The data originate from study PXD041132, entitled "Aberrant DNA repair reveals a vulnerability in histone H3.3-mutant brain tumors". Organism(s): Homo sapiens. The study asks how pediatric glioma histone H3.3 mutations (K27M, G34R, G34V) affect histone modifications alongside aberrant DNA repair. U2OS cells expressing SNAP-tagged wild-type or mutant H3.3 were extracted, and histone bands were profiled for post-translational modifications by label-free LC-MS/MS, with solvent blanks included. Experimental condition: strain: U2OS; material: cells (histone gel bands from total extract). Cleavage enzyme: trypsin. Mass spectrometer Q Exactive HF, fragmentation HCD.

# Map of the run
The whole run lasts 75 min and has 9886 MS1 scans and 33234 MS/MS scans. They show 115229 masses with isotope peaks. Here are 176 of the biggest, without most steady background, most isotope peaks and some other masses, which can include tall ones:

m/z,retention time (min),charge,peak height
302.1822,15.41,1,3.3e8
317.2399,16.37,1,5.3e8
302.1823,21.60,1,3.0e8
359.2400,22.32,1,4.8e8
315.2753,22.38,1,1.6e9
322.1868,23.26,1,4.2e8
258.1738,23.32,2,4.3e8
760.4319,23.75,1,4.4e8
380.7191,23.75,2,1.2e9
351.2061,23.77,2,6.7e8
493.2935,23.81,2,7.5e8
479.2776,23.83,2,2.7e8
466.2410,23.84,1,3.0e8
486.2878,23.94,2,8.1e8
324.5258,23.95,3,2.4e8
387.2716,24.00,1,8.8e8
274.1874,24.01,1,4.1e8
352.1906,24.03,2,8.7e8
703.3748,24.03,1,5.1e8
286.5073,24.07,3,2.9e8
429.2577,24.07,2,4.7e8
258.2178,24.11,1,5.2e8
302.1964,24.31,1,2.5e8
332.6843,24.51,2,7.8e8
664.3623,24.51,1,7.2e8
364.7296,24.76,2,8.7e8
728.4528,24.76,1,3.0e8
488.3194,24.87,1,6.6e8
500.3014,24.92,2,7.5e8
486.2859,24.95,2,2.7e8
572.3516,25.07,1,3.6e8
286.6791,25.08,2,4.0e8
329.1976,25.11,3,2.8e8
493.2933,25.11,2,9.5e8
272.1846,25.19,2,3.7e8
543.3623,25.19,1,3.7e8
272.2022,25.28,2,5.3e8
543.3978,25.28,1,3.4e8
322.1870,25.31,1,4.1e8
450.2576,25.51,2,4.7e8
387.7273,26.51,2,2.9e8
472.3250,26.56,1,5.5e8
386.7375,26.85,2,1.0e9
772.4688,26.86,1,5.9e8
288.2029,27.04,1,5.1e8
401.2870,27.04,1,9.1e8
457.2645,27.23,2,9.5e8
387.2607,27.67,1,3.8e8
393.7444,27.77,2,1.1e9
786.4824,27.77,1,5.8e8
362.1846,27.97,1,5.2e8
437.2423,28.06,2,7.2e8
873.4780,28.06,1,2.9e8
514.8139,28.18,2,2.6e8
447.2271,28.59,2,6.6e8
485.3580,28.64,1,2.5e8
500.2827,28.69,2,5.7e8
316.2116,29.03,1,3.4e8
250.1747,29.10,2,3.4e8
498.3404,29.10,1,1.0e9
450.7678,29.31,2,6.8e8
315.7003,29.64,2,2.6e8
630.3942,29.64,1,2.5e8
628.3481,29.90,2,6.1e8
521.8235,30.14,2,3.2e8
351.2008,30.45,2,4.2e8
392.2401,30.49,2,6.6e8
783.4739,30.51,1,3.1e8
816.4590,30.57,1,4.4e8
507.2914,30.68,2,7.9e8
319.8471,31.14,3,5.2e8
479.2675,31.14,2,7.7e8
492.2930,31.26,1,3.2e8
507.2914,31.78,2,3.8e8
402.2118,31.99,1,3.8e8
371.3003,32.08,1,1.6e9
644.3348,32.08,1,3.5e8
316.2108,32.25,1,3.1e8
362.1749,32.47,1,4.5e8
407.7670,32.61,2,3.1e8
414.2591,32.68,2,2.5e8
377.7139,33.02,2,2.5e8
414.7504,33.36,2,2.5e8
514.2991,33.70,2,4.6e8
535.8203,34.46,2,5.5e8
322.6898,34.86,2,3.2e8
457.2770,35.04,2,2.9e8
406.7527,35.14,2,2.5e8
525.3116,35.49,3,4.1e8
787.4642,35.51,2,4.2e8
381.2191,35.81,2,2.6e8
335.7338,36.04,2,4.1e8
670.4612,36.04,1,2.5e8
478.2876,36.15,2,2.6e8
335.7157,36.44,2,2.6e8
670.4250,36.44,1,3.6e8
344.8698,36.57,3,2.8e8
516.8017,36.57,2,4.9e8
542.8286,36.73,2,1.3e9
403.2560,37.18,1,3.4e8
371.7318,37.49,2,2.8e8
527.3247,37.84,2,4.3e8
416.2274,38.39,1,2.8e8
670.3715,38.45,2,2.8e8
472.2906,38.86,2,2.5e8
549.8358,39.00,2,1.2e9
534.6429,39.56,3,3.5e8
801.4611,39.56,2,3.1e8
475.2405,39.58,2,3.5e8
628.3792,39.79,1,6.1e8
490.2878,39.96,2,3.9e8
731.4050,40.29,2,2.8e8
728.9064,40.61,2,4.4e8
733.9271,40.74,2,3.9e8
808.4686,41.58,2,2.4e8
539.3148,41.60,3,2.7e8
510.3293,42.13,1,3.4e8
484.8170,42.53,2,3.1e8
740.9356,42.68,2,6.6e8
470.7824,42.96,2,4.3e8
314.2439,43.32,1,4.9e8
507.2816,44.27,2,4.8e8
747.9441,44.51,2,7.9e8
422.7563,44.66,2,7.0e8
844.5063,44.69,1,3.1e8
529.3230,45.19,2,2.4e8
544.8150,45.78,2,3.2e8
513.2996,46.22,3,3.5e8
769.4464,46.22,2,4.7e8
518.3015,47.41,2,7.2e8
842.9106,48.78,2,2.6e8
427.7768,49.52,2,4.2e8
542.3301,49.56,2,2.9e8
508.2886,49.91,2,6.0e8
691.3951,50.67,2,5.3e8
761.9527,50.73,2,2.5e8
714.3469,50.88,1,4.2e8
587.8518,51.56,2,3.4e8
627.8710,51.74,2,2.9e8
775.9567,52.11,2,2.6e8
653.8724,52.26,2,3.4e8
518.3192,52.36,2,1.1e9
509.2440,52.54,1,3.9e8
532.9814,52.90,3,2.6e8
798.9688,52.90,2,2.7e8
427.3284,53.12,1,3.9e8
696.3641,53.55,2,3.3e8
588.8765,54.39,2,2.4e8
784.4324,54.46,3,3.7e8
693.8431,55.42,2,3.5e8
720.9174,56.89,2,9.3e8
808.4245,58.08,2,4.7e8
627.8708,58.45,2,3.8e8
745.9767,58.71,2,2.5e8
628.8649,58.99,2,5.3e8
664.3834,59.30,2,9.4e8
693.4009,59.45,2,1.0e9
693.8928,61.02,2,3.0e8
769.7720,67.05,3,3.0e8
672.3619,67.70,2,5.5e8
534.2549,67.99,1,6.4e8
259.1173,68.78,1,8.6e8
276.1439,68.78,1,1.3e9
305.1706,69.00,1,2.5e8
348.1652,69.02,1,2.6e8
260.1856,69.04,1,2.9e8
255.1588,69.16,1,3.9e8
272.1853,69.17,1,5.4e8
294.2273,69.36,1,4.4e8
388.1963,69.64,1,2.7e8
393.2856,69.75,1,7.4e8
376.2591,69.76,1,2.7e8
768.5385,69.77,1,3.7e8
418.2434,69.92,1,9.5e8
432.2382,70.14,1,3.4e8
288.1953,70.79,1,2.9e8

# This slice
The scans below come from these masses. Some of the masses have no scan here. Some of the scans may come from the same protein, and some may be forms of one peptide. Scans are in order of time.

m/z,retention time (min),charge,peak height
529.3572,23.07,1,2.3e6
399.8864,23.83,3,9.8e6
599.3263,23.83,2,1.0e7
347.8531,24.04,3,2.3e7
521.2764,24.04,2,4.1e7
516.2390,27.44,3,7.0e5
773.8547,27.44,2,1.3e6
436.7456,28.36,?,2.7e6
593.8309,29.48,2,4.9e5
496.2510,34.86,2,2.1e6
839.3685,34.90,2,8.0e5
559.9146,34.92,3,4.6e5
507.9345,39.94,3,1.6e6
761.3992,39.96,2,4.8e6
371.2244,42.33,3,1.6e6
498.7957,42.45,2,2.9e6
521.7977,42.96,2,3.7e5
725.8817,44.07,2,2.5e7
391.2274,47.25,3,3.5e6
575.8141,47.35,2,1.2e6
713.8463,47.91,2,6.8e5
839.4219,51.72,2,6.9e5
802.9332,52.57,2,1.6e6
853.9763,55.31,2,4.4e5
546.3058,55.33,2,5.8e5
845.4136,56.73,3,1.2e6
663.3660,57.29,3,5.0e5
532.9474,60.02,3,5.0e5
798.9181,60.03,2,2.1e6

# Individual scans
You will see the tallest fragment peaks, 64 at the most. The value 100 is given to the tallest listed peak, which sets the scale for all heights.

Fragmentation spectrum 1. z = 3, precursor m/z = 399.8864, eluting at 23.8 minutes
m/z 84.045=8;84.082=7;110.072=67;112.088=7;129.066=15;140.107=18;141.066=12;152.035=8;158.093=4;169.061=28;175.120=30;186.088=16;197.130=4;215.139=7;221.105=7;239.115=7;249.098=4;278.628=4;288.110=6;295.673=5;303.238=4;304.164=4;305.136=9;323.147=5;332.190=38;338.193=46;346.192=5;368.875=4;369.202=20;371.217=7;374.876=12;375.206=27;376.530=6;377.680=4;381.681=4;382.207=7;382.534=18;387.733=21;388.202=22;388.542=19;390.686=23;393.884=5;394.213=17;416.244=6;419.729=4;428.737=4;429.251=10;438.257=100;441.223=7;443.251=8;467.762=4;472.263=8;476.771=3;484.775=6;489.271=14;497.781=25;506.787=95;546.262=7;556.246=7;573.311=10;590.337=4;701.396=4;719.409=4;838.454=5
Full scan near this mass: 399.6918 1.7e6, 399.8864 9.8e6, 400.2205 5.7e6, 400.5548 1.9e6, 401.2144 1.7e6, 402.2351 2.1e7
Assignment: GQHTK[Propionyl]TTGRR (prob. 90%)
Source protein: Small ribosomal subunit protein uS13 (RPS18, P62269)
Fragment annotation: imm. Q-NH3 at 84.045, imm. H at 110.072, imm. R-NH3 at 112.088, a2 at 158.093, b2-NH3 at 169.061, y1 at 175.120, b2 at 186.088, int HT-H2O at 221.105, int HT at 239.115, y5++ at 295.673, b3-H2O at 305.136, b3 at 323.147, y8+++ at 338.193, y3-NH3 at 371.217, y6++ at 387.733, p-H2O+++ at 393.884, p-NH3+++ at 394.213, y7-H2O++ at 429.251, y7++ at 438.257, y4-NH3 at 472.263, y8-H2O++ at 497.781, y8++ at 506.787, y5-NH3 at 573.311, y5 at 590.337

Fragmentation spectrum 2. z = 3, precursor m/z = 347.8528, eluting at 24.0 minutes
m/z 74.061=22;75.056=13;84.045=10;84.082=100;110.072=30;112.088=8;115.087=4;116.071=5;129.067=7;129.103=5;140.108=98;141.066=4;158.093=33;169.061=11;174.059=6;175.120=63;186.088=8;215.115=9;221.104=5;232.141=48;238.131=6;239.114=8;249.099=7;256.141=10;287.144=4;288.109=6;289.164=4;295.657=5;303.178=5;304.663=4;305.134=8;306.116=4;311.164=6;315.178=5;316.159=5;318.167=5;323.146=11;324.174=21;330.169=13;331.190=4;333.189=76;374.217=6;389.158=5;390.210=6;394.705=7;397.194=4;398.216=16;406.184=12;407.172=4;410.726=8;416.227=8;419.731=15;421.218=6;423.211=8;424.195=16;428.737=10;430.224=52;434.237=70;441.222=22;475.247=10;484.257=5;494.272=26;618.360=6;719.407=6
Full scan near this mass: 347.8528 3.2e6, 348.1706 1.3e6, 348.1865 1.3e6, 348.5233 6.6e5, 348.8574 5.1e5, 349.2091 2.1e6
Compared with scan 1, this peptide measures about 156.10 Da lighter. The peaks in common include scan 1's b2, b3 and y1. Moved by the same mass, divided by the ion's charge: scan 1's y5 to 434.237 (y4 here), y8++ to 428.737 (y7++ here).
Assignment: GQHTK[Propionyl]TTGR (prob. 90%)
Source protein: Small ribosomal subunit protein uS13 (RPS18, P62269)
Fragment annotation: imm. T at 74.061, imm. Q-NH3 at 84.045, imm. H at 110.072, imm. R-NH3 at 112.088, a2 at 158.093, b2-NH3 at 169.061, y1 at 175.120, b2 at 186.088, y2-NH3 at 215.115, int HT-H2O at 221.104, y2 at 232.141, int HT at 239.114, b5-H2O++ at 295.657, b5++ at 304.663, b3-H2O at 305.134, y3-H2O at 315.178, y3-NH3 at 316.159, b3 at 323.146, y3 at 333.189, b7-NH3++ at 397.194, b4-H2O at 406.184, b4-NH3 at 407.172, y4-H2O at 416.227, y7-H2O++ at 419.731, b4 at 424.195, y7++ at 428.737, y4 at 434.237, y8-NH3++ at 484.257, y5 at 618.360, y6 at 719.407

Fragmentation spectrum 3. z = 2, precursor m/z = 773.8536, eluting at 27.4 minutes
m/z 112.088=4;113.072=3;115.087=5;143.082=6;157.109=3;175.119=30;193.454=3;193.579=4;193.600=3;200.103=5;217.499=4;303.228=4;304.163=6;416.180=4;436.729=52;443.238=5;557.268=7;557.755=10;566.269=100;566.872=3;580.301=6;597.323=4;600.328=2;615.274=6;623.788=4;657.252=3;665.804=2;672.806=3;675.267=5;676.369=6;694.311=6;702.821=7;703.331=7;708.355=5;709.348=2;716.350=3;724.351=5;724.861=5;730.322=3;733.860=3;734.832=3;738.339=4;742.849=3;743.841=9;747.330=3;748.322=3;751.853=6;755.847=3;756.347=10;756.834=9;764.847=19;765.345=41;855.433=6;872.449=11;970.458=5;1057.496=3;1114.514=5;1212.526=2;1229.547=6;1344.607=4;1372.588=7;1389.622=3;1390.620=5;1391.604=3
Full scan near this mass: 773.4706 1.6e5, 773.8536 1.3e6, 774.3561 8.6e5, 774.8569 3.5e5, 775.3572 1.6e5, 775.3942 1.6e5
Assignment: AAGTDGSDFQHRER (prob. 99%)
Source protein: Protein jagunal homolog 1 (JAGN1, Q8N5M9)
Fragment annotation: imm. R-NH3 at 112.088, a2 at 115.087, b2 at 143.082, y1-H2O at 157.109, y1 at 175.119, b3 at 200.103, y2 at 304.163, b5 at 416.180, y3-NH3 at 443.238, y9-H2O++ at 557.268, y9-NH3++ at 557.755, y9++ at 566.269, y4-NH3 at 580.301, y4 at 597.323, y10-NH3++ at 615.274, y10++ at 623.788, b8-H2O at 657.252, y11-NH3++ at 665.804, b8 at 675.267, y12-NH3++ at 694.311, y12++ at 702.821, y5-NH3 at 708.355, y13++ at 738.339, p-H2O++ at 764.847, p-NH3++ at 765.345, y6-NH3 at 855.433, y6 at 872.449, y7-NH3 at 970.458, y8-NH3 at 1057.496, y9-NH3 at 1114.514, y10-NH3 at 1229.547, a13 at 1344.607, b13 at 1372.588

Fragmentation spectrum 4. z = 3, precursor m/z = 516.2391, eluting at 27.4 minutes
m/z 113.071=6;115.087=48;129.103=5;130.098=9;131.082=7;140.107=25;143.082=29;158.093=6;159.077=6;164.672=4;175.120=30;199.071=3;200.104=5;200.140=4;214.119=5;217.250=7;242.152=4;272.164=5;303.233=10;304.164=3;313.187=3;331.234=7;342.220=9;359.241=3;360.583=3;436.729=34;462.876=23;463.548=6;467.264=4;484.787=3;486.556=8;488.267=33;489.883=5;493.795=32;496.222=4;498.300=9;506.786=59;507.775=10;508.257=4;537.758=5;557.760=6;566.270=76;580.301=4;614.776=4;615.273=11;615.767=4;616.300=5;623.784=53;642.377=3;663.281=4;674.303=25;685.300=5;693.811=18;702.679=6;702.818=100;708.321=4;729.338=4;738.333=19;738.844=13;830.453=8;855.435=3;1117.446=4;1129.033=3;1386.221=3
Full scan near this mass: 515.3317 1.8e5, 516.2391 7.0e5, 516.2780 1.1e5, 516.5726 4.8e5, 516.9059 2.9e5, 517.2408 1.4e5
Same neutral mass as scan 3, at another charge and at about the same time. The peaks in common include scan 3's b2, b3, y1, y2, y9++, y10++, y12++ and y13++.
Assignment: AAGTDGSDFQHRER (prob. 99%)
Source protein: Protein jagunal homolog 1 (JAGN1, Q8N5M9)
Fragment annotation: a2 at 115.087, int GT-CO at 131.082, b2 at 143.082, y1-NH3 at 158.093, int GT at 159.077, y1 at 175.120, b3 at 200.104, y2 at 304.164, y6++ at 436.729, y8++ at 537.758, y9-NH3++ at 557.760, y9++ at 566.270, y4-NH3 at 580.301, y10-H2O++ at 614.776, y10-NH3++ at 615.273, y10++ at 623.784, y11++ at 674.303, y12-H2O++ at 693.811, y12++ at 702.818, y13-H2O++ at 729.338, y13++ at 738.333

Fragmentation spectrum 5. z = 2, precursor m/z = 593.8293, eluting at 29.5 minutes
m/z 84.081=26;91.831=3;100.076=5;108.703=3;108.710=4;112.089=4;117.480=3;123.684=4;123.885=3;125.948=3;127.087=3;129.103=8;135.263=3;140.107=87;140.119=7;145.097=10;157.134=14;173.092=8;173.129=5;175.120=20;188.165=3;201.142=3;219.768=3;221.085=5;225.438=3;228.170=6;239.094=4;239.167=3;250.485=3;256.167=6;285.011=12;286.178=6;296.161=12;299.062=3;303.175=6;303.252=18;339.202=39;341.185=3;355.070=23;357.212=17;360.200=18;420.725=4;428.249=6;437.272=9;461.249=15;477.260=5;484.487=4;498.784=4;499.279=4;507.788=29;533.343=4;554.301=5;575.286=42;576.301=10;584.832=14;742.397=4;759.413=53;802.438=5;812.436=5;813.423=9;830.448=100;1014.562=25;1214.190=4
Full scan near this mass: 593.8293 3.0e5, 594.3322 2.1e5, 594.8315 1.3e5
Assignment: ATK[Propionyl]AK[Propionyl]NTGQR (prob. 90%)
Source protein: TATA box-binding protein-associated factor RNA polymerase I subunit D (TAF1D, Q9H5J8)
Fragment annotation: a2 at 145.097, b2 at 173.092, y1 at 175.120, int K[Propionyl]A-CO at 228.170, int K[Propionyl]A at 256.167, int TK[Propionyl] at 286.178, y2 at 303.175, b3-H2O at 339.202, b3 at 357.212, y3 at 360.200, b4 at 428.249, y4 at 461.249, y8-H2O++ at 498.784, y8-NH3++ at 499.279, y8++ at 507.788, y5 at 575.286, p-H2O++ at 584.832, y6-NH3 at 742.397, y6 at 759.413, y7-H2O at 812.436, y7-NH3 at 813.423, y7 at 830.448, y8 at 1014.562

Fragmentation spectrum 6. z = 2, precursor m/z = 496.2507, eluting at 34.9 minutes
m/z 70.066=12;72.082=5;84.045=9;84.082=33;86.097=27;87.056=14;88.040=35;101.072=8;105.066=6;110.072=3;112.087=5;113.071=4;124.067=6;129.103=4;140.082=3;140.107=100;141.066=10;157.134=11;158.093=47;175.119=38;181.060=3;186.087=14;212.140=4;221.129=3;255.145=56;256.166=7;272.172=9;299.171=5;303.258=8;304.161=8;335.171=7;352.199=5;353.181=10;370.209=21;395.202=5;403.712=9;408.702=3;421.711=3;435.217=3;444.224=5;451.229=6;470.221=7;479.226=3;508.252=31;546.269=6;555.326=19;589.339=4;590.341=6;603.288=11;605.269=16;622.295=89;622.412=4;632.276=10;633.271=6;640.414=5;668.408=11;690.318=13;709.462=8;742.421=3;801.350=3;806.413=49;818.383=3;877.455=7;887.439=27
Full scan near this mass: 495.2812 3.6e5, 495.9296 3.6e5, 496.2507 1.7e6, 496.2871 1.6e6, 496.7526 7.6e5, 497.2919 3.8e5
Assignment: NAK[Propionyl]NGFER (prob. 90%)
Source protein: Pirin (PIR, O00625)
Fragment annotation: imm. E-H2O at 84.045, a1 at 87.056, imm. R-NH3 at 112.087, a2 at 158.093, y1 at 175.119, b2 at 186.087, int AK[Propionyl] at 256.166, int K[Propionyl]N at 299.171, y2 at 304.161, b3-H2O at 352.199, b3-NH3 at 353.181, b3 at 370.209, y6-NH3++ at 395.202, y6++ at 403.712, y3 at 451.229, y4 at 508.252, y5-NH3 at 605.269, y5 at 622.295, y6 at 806.413, y7 at 877.455

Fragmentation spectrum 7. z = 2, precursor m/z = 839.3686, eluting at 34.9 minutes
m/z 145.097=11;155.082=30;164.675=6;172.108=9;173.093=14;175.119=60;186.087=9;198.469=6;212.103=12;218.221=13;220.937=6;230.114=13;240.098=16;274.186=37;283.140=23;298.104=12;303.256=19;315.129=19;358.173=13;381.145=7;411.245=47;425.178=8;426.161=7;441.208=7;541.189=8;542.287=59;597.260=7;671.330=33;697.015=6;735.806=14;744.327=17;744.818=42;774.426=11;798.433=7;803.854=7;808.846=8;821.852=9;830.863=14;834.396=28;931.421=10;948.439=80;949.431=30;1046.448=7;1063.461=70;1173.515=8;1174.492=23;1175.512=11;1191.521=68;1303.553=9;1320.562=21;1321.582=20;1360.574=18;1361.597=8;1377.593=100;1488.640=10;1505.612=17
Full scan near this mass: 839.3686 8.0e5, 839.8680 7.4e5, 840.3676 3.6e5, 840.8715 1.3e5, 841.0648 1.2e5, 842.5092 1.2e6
Assignment: ATQGEQDNYEMHVR (prob. 99%)
Source protein: Mediator of RNA polymerase II transcription subunit 22 (MED22, Q15528)
Fragment annotation: a2 at 145.097, b2-H2O at 155.082, b2 at 173.093, y1 at 175.119, int QG at 186.087, int TQ-H2O at 212.103, int TQ at 230.114, y2 at 274.186, b3-H2O at 283.140, int QGE at 315.129, b4 at 358.173, y3 at 411.245, y4 at 542.287, b6-H2O at 597.260, y5 at 671.330, y12-H2O++ at 744.327, y12-NH3++ at 744.818, y13++ at 803.854, p-NH3++ at 830.863, y6 at 834.396, y7-NH3 at 931.421, y7 at 948.439, y8-NH3 at 1046.448, y8 at 1063.461, y9-H2O at 1173.515, y9-NH3 at 1174.492, y9 at 1191.521, y10-NH3 at 1303.553, y10 at 1320.562, y11-NH3 at 1360.574, y11 at 1377.593, y12-NH3 at 1488.640

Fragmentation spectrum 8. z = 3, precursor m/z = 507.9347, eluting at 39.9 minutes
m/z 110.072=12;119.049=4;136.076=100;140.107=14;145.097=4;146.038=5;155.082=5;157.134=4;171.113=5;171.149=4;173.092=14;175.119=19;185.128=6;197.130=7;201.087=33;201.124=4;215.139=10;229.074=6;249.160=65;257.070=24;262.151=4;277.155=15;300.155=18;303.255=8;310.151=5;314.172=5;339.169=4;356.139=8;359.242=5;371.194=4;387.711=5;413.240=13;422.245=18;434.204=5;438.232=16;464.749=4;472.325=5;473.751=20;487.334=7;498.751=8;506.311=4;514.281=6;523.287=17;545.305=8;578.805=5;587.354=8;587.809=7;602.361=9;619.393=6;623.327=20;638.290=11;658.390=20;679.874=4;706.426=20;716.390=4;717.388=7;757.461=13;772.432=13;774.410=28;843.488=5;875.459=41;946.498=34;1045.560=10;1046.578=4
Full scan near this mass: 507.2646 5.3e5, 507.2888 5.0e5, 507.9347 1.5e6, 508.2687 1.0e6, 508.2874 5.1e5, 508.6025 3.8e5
Assignment: YLAEVATGDDKK[Propionyl]R (prob. 85%); else YLAEVATGDDK[Propionyl]KR (prob. 5%)
The site of the modification is ambiguous.
Source protein: 14-3-3 protein sigma (SFN, P31947)
Fragment annotation (best match): imm. Y at 136.076, int AT-CO at 145.097, int AT-H2O at 155.082, int LA-CO at 157.134, int VA at 171.113, int AT at 173.092, y1 at 175.119, int LA at 185.128, int AE at 201.087, a2 at 249.160, b2 at 277.155, int AEV at 300.155, int LAE at 314.172, y2 at 359.242, int AEVA at 371.194, y6++ at 387.711, int LAEV at 413.240, y7++ at 438.232, y8-H2O++ at 464.749, y8++ at 473.751, y3 at 487.334, y9-H2O++ at 514.281, y9++ at 523.287, y10-H2O++ at 578.805, y10++ at 587.809, y4 at 602.361, y11++ at 623.327, y12++ at 679.874, y5 at 717.388, y6 at 774.410, y7 at 875.459, y8 at 946.498, y9 at 1045.560

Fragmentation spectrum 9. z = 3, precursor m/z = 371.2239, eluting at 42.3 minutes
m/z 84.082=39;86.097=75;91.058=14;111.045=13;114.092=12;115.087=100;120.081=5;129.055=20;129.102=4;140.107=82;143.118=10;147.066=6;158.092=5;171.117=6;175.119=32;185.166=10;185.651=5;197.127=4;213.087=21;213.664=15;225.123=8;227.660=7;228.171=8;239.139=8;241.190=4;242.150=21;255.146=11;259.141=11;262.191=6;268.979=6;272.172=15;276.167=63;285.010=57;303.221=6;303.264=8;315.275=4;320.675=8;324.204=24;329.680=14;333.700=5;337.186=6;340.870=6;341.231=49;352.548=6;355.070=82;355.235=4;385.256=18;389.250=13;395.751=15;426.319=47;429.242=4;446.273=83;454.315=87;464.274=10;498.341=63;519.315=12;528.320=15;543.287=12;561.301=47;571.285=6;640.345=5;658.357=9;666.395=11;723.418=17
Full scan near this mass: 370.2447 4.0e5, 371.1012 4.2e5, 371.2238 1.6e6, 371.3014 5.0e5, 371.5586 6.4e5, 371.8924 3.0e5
Assignment: K[Propionyl]RLPDGLTR (prob. 75%); else [Propionyl]-KRLPDGLTR (prob. 15%)
The site of the modification is ambiguous.
Source protein: DNA replication licensing factor MCM5 (MCM5, P33992)
Fragment annotation (best match): imm. L/I at 86.097, y1-NH3 at 158.092, b2++ at 171.117, y1 at 175.119, int PD at 213.087, b3++ at 227.660, y2-NH3 at 259.141, y2 at 276.167, y6-H2O++ at 320.675, b2-NH3 at 324.204, y6++ at 329.680, b5++ at 333.700, b2 at 341.231, y3 at 389.250, a3 at 426.319, y4-NH3 at 429.242, y4 at 446.273, b3 at 454.315, y8++ at 464.274, y5-H2O at 543.287, y5 at 561.301, y6-H2O at 640.345, y6 at 658.357, b5 at 666.395, b6 at 723.418

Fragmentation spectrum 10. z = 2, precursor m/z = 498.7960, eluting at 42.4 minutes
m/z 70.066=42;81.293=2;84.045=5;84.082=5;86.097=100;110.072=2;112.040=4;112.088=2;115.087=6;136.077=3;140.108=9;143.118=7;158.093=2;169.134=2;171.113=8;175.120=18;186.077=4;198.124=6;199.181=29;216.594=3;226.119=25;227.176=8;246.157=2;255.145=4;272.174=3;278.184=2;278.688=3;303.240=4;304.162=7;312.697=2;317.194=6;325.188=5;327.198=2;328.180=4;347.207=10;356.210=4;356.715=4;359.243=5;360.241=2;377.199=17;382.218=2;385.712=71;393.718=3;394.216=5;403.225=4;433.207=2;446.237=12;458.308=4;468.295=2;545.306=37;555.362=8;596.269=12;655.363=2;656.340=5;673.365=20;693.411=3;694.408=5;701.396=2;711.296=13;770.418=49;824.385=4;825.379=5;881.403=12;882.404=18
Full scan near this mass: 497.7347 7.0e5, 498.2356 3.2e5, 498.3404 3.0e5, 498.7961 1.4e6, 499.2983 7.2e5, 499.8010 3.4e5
Assignment: LLPQVEAAR (prob. 99%)
Source protein: Centrosomal AT-AC splicing factor (CENATAC, Q86UT8)
Fragment annotation: imm. P at 70.066, imm. E-H2O at 84.045, imm. L/I at 86.097, imm. R-NH3 at 112.088, y1-NH3 at 158.093, y1 at 175.120, int PQ-CO at 198.124, a2 at 199.181, int PQ at 226.119, b2 at 227.176, y2 at 246.157, y3 at 317.194, int PQV at 325.188, y6-H2O++ at 328.180, y7-NH3++ at 377.199, y7++ at 385.712, y4 at 446.237, y5 at 545.306, y6-NH3 at 656.340, y6 at 673.365, y7 at 770.418
Probably co-isolated: LGLDYEER [z=2] - b2 at 171.113, y2 at 304.162, y3 at 433.207, y4 at 596.269, y5 at 711.296, y6 at 824.385, y7 at 881.403

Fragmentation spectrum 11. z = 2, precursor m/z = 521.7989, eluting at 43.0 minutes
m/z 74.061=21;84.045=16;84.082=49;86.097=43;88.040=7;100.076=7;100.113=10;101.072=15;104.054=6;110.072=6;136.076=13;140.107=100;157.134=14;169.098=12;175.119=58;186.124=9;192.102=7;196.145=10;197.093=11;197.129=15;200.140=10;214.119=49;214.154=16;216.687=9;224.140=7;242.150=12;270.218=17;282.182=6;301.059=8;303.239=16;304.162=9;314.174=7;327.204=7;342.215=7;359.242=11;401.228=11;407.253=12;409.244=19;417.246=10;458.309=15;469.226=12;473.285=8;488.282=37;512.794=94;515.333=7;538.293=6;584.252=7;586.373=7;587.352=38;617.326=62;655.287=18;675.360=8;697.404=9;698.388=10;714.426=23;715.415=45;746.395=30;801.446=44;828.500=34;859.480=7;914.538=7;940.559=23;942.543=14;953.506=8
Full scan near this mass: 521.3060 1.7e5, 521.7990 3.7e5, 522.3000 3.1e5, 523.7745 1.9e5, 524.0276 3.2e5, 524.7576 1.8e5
Assignment: QLK[Propionyl]EALER (prob. 90%)
Source protein: Centrosomal AT-AC splicing factor (CENATAC, Q86UT8)
Fragment annotation: imm. E-H2O at 84.045, imm. L/I at 86.097, a1 at 101.072, y1 at 175.119, a2 at 214.154, b2-H2O at 224.140, b2 at 242.150, y2 at 304.162, int EAL at 314.174, y6++ at 401.228, b3-NH3 at 409.244, y3 at 417.246, y4 at 488.282, p-H2O++ at 512.794, b4-NH3 at 538.293, y5 at 617.326, y6 at 801.446, y7 at 914.538

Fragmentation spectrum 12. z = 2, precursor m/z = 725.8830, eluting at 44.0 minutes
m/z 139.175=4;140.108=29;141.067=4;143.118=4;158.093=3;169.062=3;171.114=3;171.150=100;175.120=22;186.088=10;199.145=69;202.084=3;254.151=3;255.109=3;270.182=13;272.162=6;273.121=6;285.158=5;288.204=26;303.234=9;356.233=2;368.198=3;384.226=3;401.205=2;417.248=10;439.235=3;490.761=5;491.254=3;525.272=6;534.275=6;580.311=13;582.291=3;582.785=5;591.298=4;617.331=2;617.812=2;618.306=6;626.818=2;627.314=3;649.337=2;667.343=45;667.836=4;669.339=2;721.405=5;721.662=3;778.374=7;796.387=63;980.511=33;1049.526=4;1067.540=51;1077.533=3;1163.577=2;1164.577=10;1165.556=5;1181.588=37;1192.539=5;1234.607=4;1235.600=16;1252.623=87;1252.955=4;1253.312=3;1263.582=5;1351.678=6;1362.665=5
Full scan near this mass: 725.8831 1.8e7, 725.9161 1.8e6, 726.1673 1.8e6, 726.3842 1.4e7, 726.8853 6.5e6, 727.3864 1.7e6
Assignment: VVANSK[Propionyl]ESYELR (prob. 90%)
Source protein: Large ribosomal subunit protein eL22 (RPL22, P35268)
Fragment annotation: int VA-CO at 143.118, y1-NH3 at 158.093, int VA at 171.114, a2 at 171.150, y1 at 175.120, int AN at 186.088, b2 at 199.145, int NS at 202.084, int SK[Propionyl]-H2O at 254.151, int ANS-H2O at 255.109, b3 at 270.182, int SK[Propionyl] at 272.162, int ANS at 273.121, int VAN at 285.158, y2 at 288.204, a4 at 356.233, b4 at 384.226, int SK[Propionyl]E at 401.205, y3 at 417.248, y7++ at 490.761, y8-H2O++ at 525.272, y8++ at 534.275, y4 at 580.311, b10++ at 582.291, y9-NH3++ at 582.785, y9++ at 591.298, y10-H2O++ at 617.812, y10-NH3++ at 618.306, y10++ at 626.818, y10++ iso1 at 627.314, y5-H2O at 649.337, y5 at 667.343, y11-NH3++ at 667.836, y6-H2O at 778.374, y6 at 796.387, y7 at 980.511, y8-H2O at 1049.526, y8 at 1067.540, y9 at 1181.588, y10-H2O at 1234.607, y10-NH3 at 1235.600, y10 at 1252.623

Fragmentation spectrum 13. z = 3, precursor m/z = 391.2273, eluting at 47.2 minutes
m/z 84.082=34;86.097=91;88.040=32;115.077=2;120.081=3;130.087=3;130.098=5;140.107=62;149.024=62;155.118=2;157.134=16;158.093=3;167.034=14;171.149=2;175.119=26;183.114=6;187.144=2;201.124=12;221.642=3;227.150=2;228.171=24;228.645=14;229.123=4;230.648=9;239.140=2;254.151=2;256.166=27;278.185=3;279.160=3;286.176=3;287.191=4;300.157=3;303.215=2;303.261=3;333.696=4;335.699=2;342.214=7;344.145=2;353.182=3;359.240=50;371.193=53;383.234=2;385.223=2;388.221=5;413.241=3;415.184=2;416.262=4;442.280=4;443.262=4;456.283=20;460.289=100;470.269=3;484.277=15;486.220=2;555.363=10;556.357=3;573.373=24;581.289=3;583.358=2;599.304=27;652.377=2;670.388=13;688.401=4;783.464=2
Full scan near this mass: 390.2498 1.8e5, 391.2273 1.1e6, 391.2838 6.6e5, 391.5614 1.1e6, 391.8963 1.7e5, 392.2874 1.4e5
Assignment: K[Propionyl]ADIDLTK[Propionyl]R (prob. 80%); else [Propionyl]-KADIDLTK[Propionyl]R (prob. 10%)
The site of the modification is ambiguous.
Source protein: Small ribosomal subunit protein uS13 (RPS18, P62269)
Fragment annotation (best match): imm. L/I at 86.097, imm. D at 88.040, a1 at 157.134, y1-NH3 at 158.093, y1 at 175.119, y3-H2O++ at 221.642, a2 at 228.171, y3++ at 230.648, b2-NH3 at 239.140, b2 at 256.166, y4-H2O++ at 278.185, int TK[Propionyl] at 286.176, y4++ at 287.191, b5++ at 300.157, y5-H2O++ at 335.699, y2-NH3 at 342.214, int DID at 344.145, b3-H2O at 353.182, y2 at 359.240, b3 at 371.193, p-H2O+++ at 385.223, int ADID at 415.184, y3-H2O at 442.280, y3-NH3 at 443.262, a4 at 456.283, y3 at 460.289, b4 at 484.277, y4-H2O at 555.363, y4 at 573.373, b5-H2O at 581.289, b5 at 599.304, y5-H2O at 670.388, y5 at 688.401

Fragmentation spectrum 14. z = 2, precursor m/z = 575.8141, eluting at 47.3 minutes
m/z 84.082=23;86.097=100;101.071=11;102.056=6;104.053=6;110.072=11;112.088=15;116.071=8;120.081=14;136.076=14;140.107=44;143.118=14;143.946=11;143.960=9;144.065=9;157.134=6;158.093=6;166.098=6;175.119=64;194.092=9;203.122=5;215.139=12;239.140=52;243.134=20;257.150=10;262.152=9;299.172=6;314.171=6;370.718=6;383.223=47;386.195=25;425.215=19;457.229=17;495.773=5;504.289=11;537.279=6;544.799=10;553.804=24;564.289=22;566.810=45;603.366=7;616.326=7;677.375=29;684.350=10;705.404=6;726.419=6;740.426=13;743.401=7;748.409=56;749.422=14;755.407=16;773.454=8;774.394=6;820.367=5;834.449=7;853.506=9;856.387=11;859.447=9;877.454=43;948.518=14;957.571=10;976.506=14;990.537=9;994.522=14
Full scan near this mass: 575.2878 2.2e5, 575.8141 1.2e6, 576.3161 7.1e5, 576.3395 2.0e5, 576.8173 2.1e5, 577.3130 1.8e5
Assignment: [Acetyl]-TLEAIRYSR (prob. 95%)
Source protein: Methylthioribose-1-phosphate isomerase (MRI1, Q9BV20)
Fragment annotation: imm. L/I at 86.097, imm. E at 102.056, imm. R-NH3 at 112.088, a1 at 116.071, imm. Y at 136.076, b1 at 144.065, y1-NH3 at 158.093, y1 at 175.119, int LE-CO at 215.139, b2-H2O at 239.140, int LE at 243.134, b2 at 257.150, y2 at 262.152, int LEA at 314.171, y6++ at 383.223, b3 at 386.195, y3 at 425.215, b4 at 457.229, y8-NH3++ at 495.773, y8++ at 504.289, y4-NH3 at 564.289, p-H2O++ at 566.810, y5-NH3 at 677.375, b6 at 726.419, y6-NH3 at 748.409, y7-NH3 at 877.454, a8 at 948.518, b8 at 976.506, y8-NH3 at 990.537

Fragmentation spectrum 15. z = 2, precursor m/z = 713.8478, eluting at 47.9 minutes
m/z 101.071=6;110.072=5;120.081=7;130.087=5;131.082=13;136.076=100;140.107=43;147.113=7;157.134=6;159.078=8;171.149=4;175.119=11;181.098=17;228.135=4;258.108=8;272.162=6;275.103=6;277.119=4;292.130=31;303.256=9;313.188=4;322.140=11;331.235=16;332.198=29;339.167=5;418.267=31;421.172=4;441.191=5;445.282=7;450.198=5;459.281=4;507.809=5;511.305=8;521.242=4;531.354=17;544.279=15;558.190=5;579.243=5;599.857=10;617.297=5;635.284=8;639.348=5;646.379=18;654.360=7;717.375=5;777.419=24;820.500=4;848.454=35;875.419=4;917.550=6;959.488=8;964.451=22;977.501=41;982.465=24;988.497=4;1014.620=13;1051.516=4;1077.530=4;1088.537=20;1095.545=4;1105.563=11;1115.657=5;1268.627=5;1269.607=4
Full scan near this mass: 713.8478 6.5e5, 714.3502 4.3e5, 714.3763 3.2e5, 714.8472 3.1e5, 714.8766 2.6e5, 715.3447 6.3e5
Assignment: SAYQEAMDISK[Propionyl]K (prob. 90%)
Source protein: 14-3-3 protein sigma (SFN, P31947)
Fragment annotation: imm. Q at 101.071, y1-NH3 at 130.087, a2 at 131.082, imm. Y at 136.076, y1 at 147.113, b2 at 159.078, int QE at 258.108, int SK[Propionyl] at 272.162, int YQ at 292.130, b3 at 322.140, y2 at 331.235, y3 at 418.267, int YQE at 421.172, b4 at 450.198, y4 at 531.354, y9-H2O++ at 544.279, b5 at 579.243, y5 at 646.379, y6 at 777.419, y7 at 848.454, y8-H2O at 959.488, y8 at 977.501, y9-NH3 at 1088.537, y9 at 1105.563, y10 at 1268.627

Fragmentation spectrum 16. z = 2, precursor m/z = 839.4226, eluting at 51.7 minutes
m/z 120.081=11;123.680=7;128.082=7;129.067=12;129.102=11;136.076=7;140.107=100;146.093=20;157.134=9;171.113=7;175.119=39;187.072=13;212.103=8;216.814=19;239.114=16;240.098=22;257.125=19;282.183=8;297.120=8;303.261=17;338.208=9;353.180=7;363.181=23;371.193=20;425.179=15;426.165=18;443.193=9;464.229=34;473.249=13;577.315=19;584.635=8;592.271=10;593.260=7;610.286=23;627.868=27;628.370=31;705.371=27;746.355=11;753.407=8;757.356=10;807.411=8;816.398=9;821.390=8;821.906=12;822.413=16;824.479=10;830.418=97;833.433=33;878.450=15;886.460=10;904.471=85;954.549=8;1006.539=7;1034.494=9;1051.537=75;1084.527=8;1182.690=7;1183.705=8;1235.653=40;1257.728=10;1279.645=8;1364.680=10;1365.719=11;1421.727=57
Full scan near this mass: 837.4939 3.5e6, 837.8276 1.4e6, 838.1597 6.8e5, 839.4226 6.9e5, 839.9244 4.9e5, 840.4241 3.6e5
Assignment: QQGEK[Propionyl]FAQQITGMR (prob. 90%)
Source protein: Ras-related protein Rab-12 (RAB12, Q6IQ22)
Fragment annotation: imm. F at 120.081, y1 at 175.119, int GE at 187.072, b2-H2O at 239.114, b2-NH3 at 240.098, b2 at 257.125, b3-NH3 at 297.120, int GEK[Propionyl]-H2O at 353.180, y3 at 363.181, int GEK[Propionyl] at 371.193, b4-H2O at 425.179, b4-NH3 at 426.165, b4 at 443.193, y4 at 464.229, y5 at 577.315, b5-NH3 at 610.286, y6 at 705.371, b6-NH3 at 757.356, y7-NH3 at 816.398, p-H2O++ at 830.418, y7 at 833.433, y8-H2O at 886.460, y8 at 904.471, y9 at 1051.537, y10 at 1235.653, y12 at 1421.727

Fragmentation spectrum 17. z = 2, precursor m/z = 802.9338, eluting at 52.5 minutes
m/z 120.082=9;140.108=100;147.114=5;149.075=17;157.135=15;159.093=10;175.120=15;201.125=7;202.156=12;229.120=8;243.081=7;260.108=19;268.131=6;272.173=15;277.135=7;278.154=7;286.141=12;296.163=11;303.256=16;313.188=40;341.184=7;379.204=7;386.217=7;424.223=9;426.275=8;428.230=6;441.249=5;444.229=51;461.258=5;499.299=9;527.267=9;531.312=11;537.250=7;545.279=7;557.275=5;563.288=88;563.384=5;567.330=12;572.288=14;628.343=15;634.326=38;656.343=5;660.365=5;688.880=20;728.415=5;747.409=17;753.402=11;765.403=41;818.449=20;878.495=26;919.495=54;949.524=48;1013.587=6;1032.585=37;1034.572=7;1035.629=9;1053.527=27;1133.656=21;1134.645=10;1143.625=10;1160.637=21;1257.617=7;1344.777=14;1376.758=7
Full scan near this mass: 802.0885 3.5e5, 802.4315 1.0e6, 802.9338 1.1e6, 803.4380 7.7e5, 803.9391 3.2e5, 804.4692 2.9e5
Assignment: VEGWK[Propionyl]ALHELNPR (prob. 90%)
Source protein: Queuosine 5'-phosphate N-glycosylase/hydrolase (QNG1, Q5T6V5)
Fragment annotation: imm. W at 159.093, y1 at 175.120, a2 at 201.125, b2 at 229.120, b3-H2O at 268.131, y2 at 272.173, b3 at 286.141, y3 at 386.217, int GWK[Propionyl] at 428.230, y4 at 499.299, b9-NH3++ at 545.279, int EGWK[Propionyl] at 557.275, y9++ at 567.330, y5 at 628.343, b5 at 656.343, y10++ at 660.365, y11++ at 688.880, y12++ at 753.402, y6 at 765.403, y7 at 878.495, y8 at 949.524, y9 at 1133.656, y11 at 1376.758

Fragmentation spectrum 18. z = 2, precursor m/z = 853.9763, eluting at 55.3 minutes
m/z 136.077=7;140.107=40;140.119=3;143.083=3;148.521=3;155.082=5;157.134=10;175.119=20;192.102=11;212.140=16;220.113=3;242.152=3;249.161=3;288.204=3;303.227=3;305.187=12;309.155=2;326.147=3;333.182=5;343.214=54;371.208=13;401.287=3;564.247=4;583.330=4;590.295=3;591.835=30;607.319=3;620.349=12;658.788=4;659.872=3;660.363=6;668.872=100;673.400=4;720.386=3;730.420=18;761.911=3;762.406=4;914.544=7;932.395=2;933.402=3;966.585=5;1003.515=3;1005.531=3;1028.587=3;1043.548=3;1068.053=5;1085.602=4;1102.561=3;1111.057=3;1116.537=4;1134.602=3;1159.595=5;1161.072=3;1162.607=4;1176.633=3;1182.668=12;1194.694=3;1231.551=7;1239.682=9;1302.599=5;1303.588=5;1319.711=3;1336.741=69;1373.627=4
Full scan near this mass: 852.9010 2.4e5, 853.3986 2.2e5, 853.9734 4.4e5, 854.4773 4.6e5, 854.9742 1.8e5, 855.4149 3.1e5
Assignment: K[Propionyl]WPGPGNK[Propionyl]GSNALLR (prob. 90%)
Source protein: Zinc finger CCCH domain-containing protein 8 (ZC3H8, Q8N5P1)
Fragment annotation: int PG at 155.082, a1 at 157.134, y1 at 175.119, int K[Propionyl]G at 242.152, y2 at 288.204, int PGPG at 309.155, int GPGN at 326.147, a2 at 343.214, b2 at 371.208, y3 at 401.287, y11++ at 591.835, int PGPGNK[Propionyl] at 607.319, y12++ at 620.349, y13-H2O++ at 659.872, y13-NH3++ at 660.363, y13++ at 668.872, y6 at 673.400, y7 at 730.420, y14++ at 761.911, y14++ iso1 at 762.406, y8 at 914.544, y9 at 1028.587, y10 at 1085.602, y11 at 1182.668, y12 at 1239.682, y13-NH3 at 1319.711, y13 at 1336.741

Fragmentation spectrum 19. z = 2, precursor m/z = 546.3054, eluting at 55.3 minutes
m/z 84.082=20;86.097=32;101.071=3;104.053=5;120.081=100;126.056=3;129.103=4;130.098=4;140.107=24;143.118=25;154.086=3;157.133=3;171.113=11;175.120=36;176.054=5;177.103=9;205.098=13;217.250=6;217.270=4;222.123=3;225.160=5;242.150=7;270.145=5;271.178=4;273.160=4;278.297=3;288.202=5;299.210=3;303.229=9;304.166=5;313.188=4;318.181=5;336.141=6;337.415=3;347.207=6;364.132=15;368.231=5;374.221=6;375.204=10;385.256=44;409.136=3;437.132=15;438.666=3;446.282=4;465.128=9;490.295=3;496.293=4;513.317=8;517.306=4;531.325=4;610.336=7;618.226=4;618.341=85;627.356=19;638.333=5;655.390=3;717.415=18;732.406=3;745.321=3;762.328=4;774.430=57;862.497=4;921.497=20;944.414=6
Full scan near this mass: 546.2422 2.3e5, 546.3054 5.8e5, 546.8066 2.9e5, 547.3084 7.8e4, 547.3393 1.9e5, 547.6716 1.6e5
Assignment: GLFGVAGK[Propionyl]MR (prob. 85%)
Source protein: Peroxidasin homolog (PXDN, Q92626)
Fragment annotation: imm. L/I at 86.097, imm. M at 104.053, imm. F at 120.081, a2 at 143.118, b2 at 171.113, y1 at 175.120, int FG-CO at 177.103, int FG at 205.098, int GK[Propionyl] at 242.150, int FGV at 304.166, int AGK[Propionyl] at 313.188, b3 at 318.181, a4 at 347.207, b4 at 375.204, y5 at 618.341, y6 at 717.415, y7 at 774.430, y8 at 921.497

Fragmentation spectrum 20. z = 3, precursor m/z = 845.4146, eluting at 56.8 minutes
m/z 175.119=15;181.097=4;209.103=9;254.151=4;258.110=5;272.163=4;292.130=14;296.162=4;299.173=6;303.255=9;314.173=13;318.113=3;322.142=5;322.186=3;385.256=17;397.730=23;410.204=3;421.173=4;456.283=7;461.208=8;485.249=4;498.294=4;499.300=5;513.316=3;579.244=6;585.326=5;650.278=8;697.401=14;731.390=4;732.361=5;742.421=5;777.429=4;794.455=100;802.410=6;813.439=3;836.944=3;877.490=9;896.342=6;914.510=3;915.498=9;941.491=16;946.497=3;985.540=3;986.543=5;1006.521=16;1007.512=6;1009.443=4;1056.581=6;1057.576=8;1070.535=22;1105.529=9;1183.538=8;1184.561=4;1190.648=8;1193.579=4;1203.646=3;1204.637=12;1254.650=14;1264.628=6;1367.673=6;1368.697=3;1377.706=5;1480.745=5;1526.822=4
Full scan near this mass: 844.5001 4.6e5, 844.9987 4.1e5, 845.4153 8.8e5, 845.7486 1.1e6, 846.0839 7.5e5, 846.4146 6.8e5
Compared with scan 15, this peptide measures about 1107.54 Da heavier. Recurring here: that scan's b3 and b5. Shifted by that mass: that scan's y1 to 1254.650 (y10 here).
Assignment: SAYQEAMDISK[Propionyl]K[Propionyl]EM[Oxidation]PPTNPIR (prob. 90%)
Source protein: 14-3-3 protein sigma (SFN, P31947)
Fragment annotation: y1 at 175.119, int SK[Propionyl]-H2O at 254.151, int QE at 258.110, int SK[Propionyl] at 272.163, int YQ at 292.130, int PPT at 296.162, int K[Propionyl]E at 314.173, int AMD at 318.113, b3 at 322.142, y3 at 385.256, y7++ at 397.730, int PPTN at 410.204, int YQE at 421.173, int SK[Propionyl]K[Propionyl] at 456.283, int K[Propionyl]EM[Oxidation] at 461.208, int K[Propionyl]K[Propionyl]E at 498.294, y4 at 499.300, b5 at 579.244, int SK[Propionyl]K[Propionyl]E at 585.326, b6 at 650.278, y6 at 697.401, y7-NH3 at 777.429, y7 at 794.455, y8-CH4SO at 877.490, b8 at 896.342, y8 at 941.491, b9 at 1009.443, y9 at 1070.535, y10-CH4SO at 1190.648, y10 at 1254.650

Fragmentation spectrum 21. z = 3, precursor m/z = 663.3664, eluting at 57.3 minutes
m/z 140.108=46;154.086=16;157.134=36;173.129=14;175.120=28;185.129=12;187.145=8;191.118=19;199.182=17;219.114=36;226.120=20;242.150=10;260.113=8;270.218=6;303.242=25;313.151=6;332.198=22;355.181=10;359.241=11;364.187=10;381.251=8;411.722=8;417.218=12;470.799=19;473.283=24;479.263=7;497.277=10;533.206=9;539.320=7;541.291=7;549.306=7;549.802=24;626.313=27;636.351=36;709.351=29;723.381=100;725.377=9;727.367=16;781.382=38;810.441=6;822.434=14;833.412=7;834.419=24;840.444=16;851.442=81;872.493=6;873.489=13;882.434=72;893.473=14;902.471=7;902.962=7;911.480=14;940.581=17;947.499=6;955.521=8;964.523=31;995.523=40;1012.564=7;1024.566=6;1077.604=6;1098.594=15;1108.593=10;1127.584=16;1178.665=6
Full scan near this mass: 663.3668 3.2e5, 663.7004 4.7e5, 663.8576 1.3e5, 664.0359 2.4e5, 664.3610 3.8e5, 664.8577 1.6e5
Assignment: ALPQSK[Propionyl]ETLLQSYNK[Propionyl]R (prob. 90%)
Source protein: Mediator of RNA polymerase II transcription subunit 22 (MED22, Q15528)
Fragment annotation: a2 at 157.134, y1 at 175.120, b2 at 185.129, int PQ at 226.120, int LQ at 242.150, int PQS at 313.151, b6-H2O++ at 332.198, y2 at 359.241, y6-H2O++ at 417.218, y3 at 473.283, b5-H2O at 479.263, b5 at 497.277, int PQSK[Propionyl]E at 626.313, y4 at 636.351, y5 at 723.381, int PQSK[Propionyl]ET at 727.367, b7 at 810.441, y6-NH3 at 834.419, y6 at 851.442, b8-H2O at 893.473, y14++ at 902.471, b8 at 911.480, y7-NH3 at 947.499, y7 at 964.523, b9 at 1024.566, y8 at 1077.604, y9 at 1178.665

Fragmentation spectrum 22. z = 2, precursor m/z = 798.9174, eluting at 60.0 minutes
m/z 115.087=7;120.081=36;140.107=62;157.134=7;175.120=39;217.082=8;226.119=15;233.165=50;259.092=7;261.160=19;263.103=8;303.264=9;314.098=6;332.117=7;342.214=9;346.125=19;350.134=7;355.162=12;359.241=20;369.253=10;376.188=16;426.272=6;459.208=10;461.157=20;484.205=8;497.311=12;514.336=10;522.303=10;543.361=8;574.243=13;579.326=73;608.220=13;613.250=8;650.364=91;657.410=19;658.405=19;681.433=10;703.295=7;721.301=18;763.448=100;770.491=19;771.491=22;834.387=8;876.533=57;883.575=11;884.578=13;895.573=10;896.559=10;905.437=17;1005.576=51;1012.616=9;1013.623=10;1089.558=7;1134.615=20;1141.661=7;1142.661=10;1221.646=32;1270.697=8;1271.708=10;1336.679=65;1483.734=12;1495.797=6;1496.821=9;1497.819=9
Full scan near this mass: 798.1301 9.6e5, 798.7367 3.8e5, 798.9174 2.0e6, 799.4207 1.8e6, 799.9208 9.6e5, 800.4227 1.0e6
Assignment: IFDSEEILAGYK[Propionyl]R (prob. 90%)
Source protein: Asparagine--tRNA ligase, cytoplasmic (NARS1, O43776)
Fragment annotation: imm. F at 120.081, y1 at 175.120, int SE at 217.082, a2 at 233.165, int EE at 259.092, b2 at 261.160, int FD at 263.103, y2-NH3 at 342.214, int SEE at 346.125, int FDS at 350.134, y2 at 359.241, b3 at 376.188, int SEEI at 459.208, y3 at 522.303, y4 at 579.326, y5 at 650.364, b6-H2O at 703.295, b6 at 721.301, y6 at 763.448, b7 at 834.387, y7 at 876.533, y8 at 1005.576, y9 at 1134.615, y10 at 1221.646, y11 at 1336.679, y12 at 1483.734

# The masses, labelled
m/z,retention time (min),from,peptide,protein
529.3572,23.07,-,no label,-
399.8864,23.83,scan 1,GQHTK[Propionyl]TTGRR,RPS18
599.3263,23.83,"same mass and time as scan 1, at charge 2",GQHTK[Propionyl]TTGRR,RPS18
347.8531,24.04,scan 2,GQHTK[Propionyl]TTGR,RPS18
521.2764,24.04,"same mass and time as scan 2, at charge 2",GQHTK[Propionyl]TTGR,RPS18
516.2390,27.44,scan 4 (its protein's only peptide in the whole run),AAGTDGSDFQHRER,JAGN1 (rests on one peptide)
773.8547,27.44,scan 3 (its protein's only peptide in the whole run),AAGTDGSDFQHRER,JAGN1 (rests on one peptide)
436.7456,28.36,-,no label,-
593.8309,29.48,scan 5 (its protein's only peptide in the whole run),ATK[Propionyl]AK[Propionyl]NTGQR,TAF1D (rests on one peptide)
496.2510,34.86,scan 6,NAK[Propionyl]NGFER,PIR
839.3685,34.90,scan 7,ATQGEQDNYEMHVR,MED22
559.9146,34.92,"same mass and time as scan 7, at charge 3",ATQGEQDNYEMHVR,MED22
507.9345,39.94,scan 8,YLAEVATGDDKK[Propionyl]R (site uncertain),SFN
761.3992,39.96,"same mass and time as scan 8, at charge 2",YLAEVATGDDKK[Propionyl]R (site uncertain),SFN
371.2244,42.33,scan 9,K[Propionyl]RLPDGLTR (site uncertain),MCM5
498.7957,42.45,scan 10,LLPQVEAAR,CENATAC
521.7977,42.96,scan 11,QLK[Propionyl]EALER,CENATAC
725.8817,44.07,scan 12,VVANSK[Propionyl]ESYELR,RPL22
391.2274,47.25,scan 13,K[Propionyl]ADIDLTK[Propionyl]R (site uncertain),RPS18
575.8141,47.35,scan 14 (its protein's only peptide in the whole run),[Acetyl]-TLEAIRYSR,MRI1 (rests on one peptide)
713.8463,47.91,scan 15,SAYQEAMDISK[Propionyl]K,SFN
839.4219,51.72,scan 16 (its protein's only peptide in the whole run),QQGEK[Propionyl]FAQQITGMR,RAB12 (rests on one peptide)
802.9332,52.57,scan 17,VEGWK[Propionyl]ALHELNPR,QNG1
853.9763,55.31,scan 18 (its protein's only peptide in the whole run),K[Propionyl]WPGPGNK[Propionyl]GSNALLR,ZC3H8 (rests on one peptide)
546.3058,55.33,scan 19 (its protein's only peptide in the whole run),GLFGVAGK[Propionyl]MR,PXDN (rests on one peptide)
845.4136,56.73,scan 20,SAYQEAMDISK[Propionyl]K[Propionyl]EM[Oxidation]PPTNPIR,SFN
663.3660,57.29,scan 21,ALPQSK[Propionyl]ETLLQSYNK[Propionyl]R,MED22
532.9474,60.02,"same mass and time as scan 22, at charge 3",IFDSEEILAGYK[Propionyl]R,NARS1
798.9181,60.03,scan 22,IFDSEEILAGYK[Propionyl]R,NARS1

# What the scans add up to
- Scans 1, 2 and 13: 3 peptides of Small ribosomal subunit protein uS13 (RPS18, P62269). These scans cover residues 47-55 and 133-142 of its 152 residues.
- Scans 7 and 21: 2 peptides of Mediator of RNA polymerase II transcription subunit 22 (MED22, Q15528). These scans cover residues 6-21 and 51-64 of its 200 residues.
- Scans 8, 15 and 20: 3 peptides of 14-3-3 protein sigma (SFN, P31947). These scans cover residues 130-142 and 149-169 of its 248 residues.
- Scans 10 and 11: 2 peptides of Centrosomal AT-AC splicing factor (CENATAC, Q86UT8). These scans cover residues 29-45 of its 332 residues.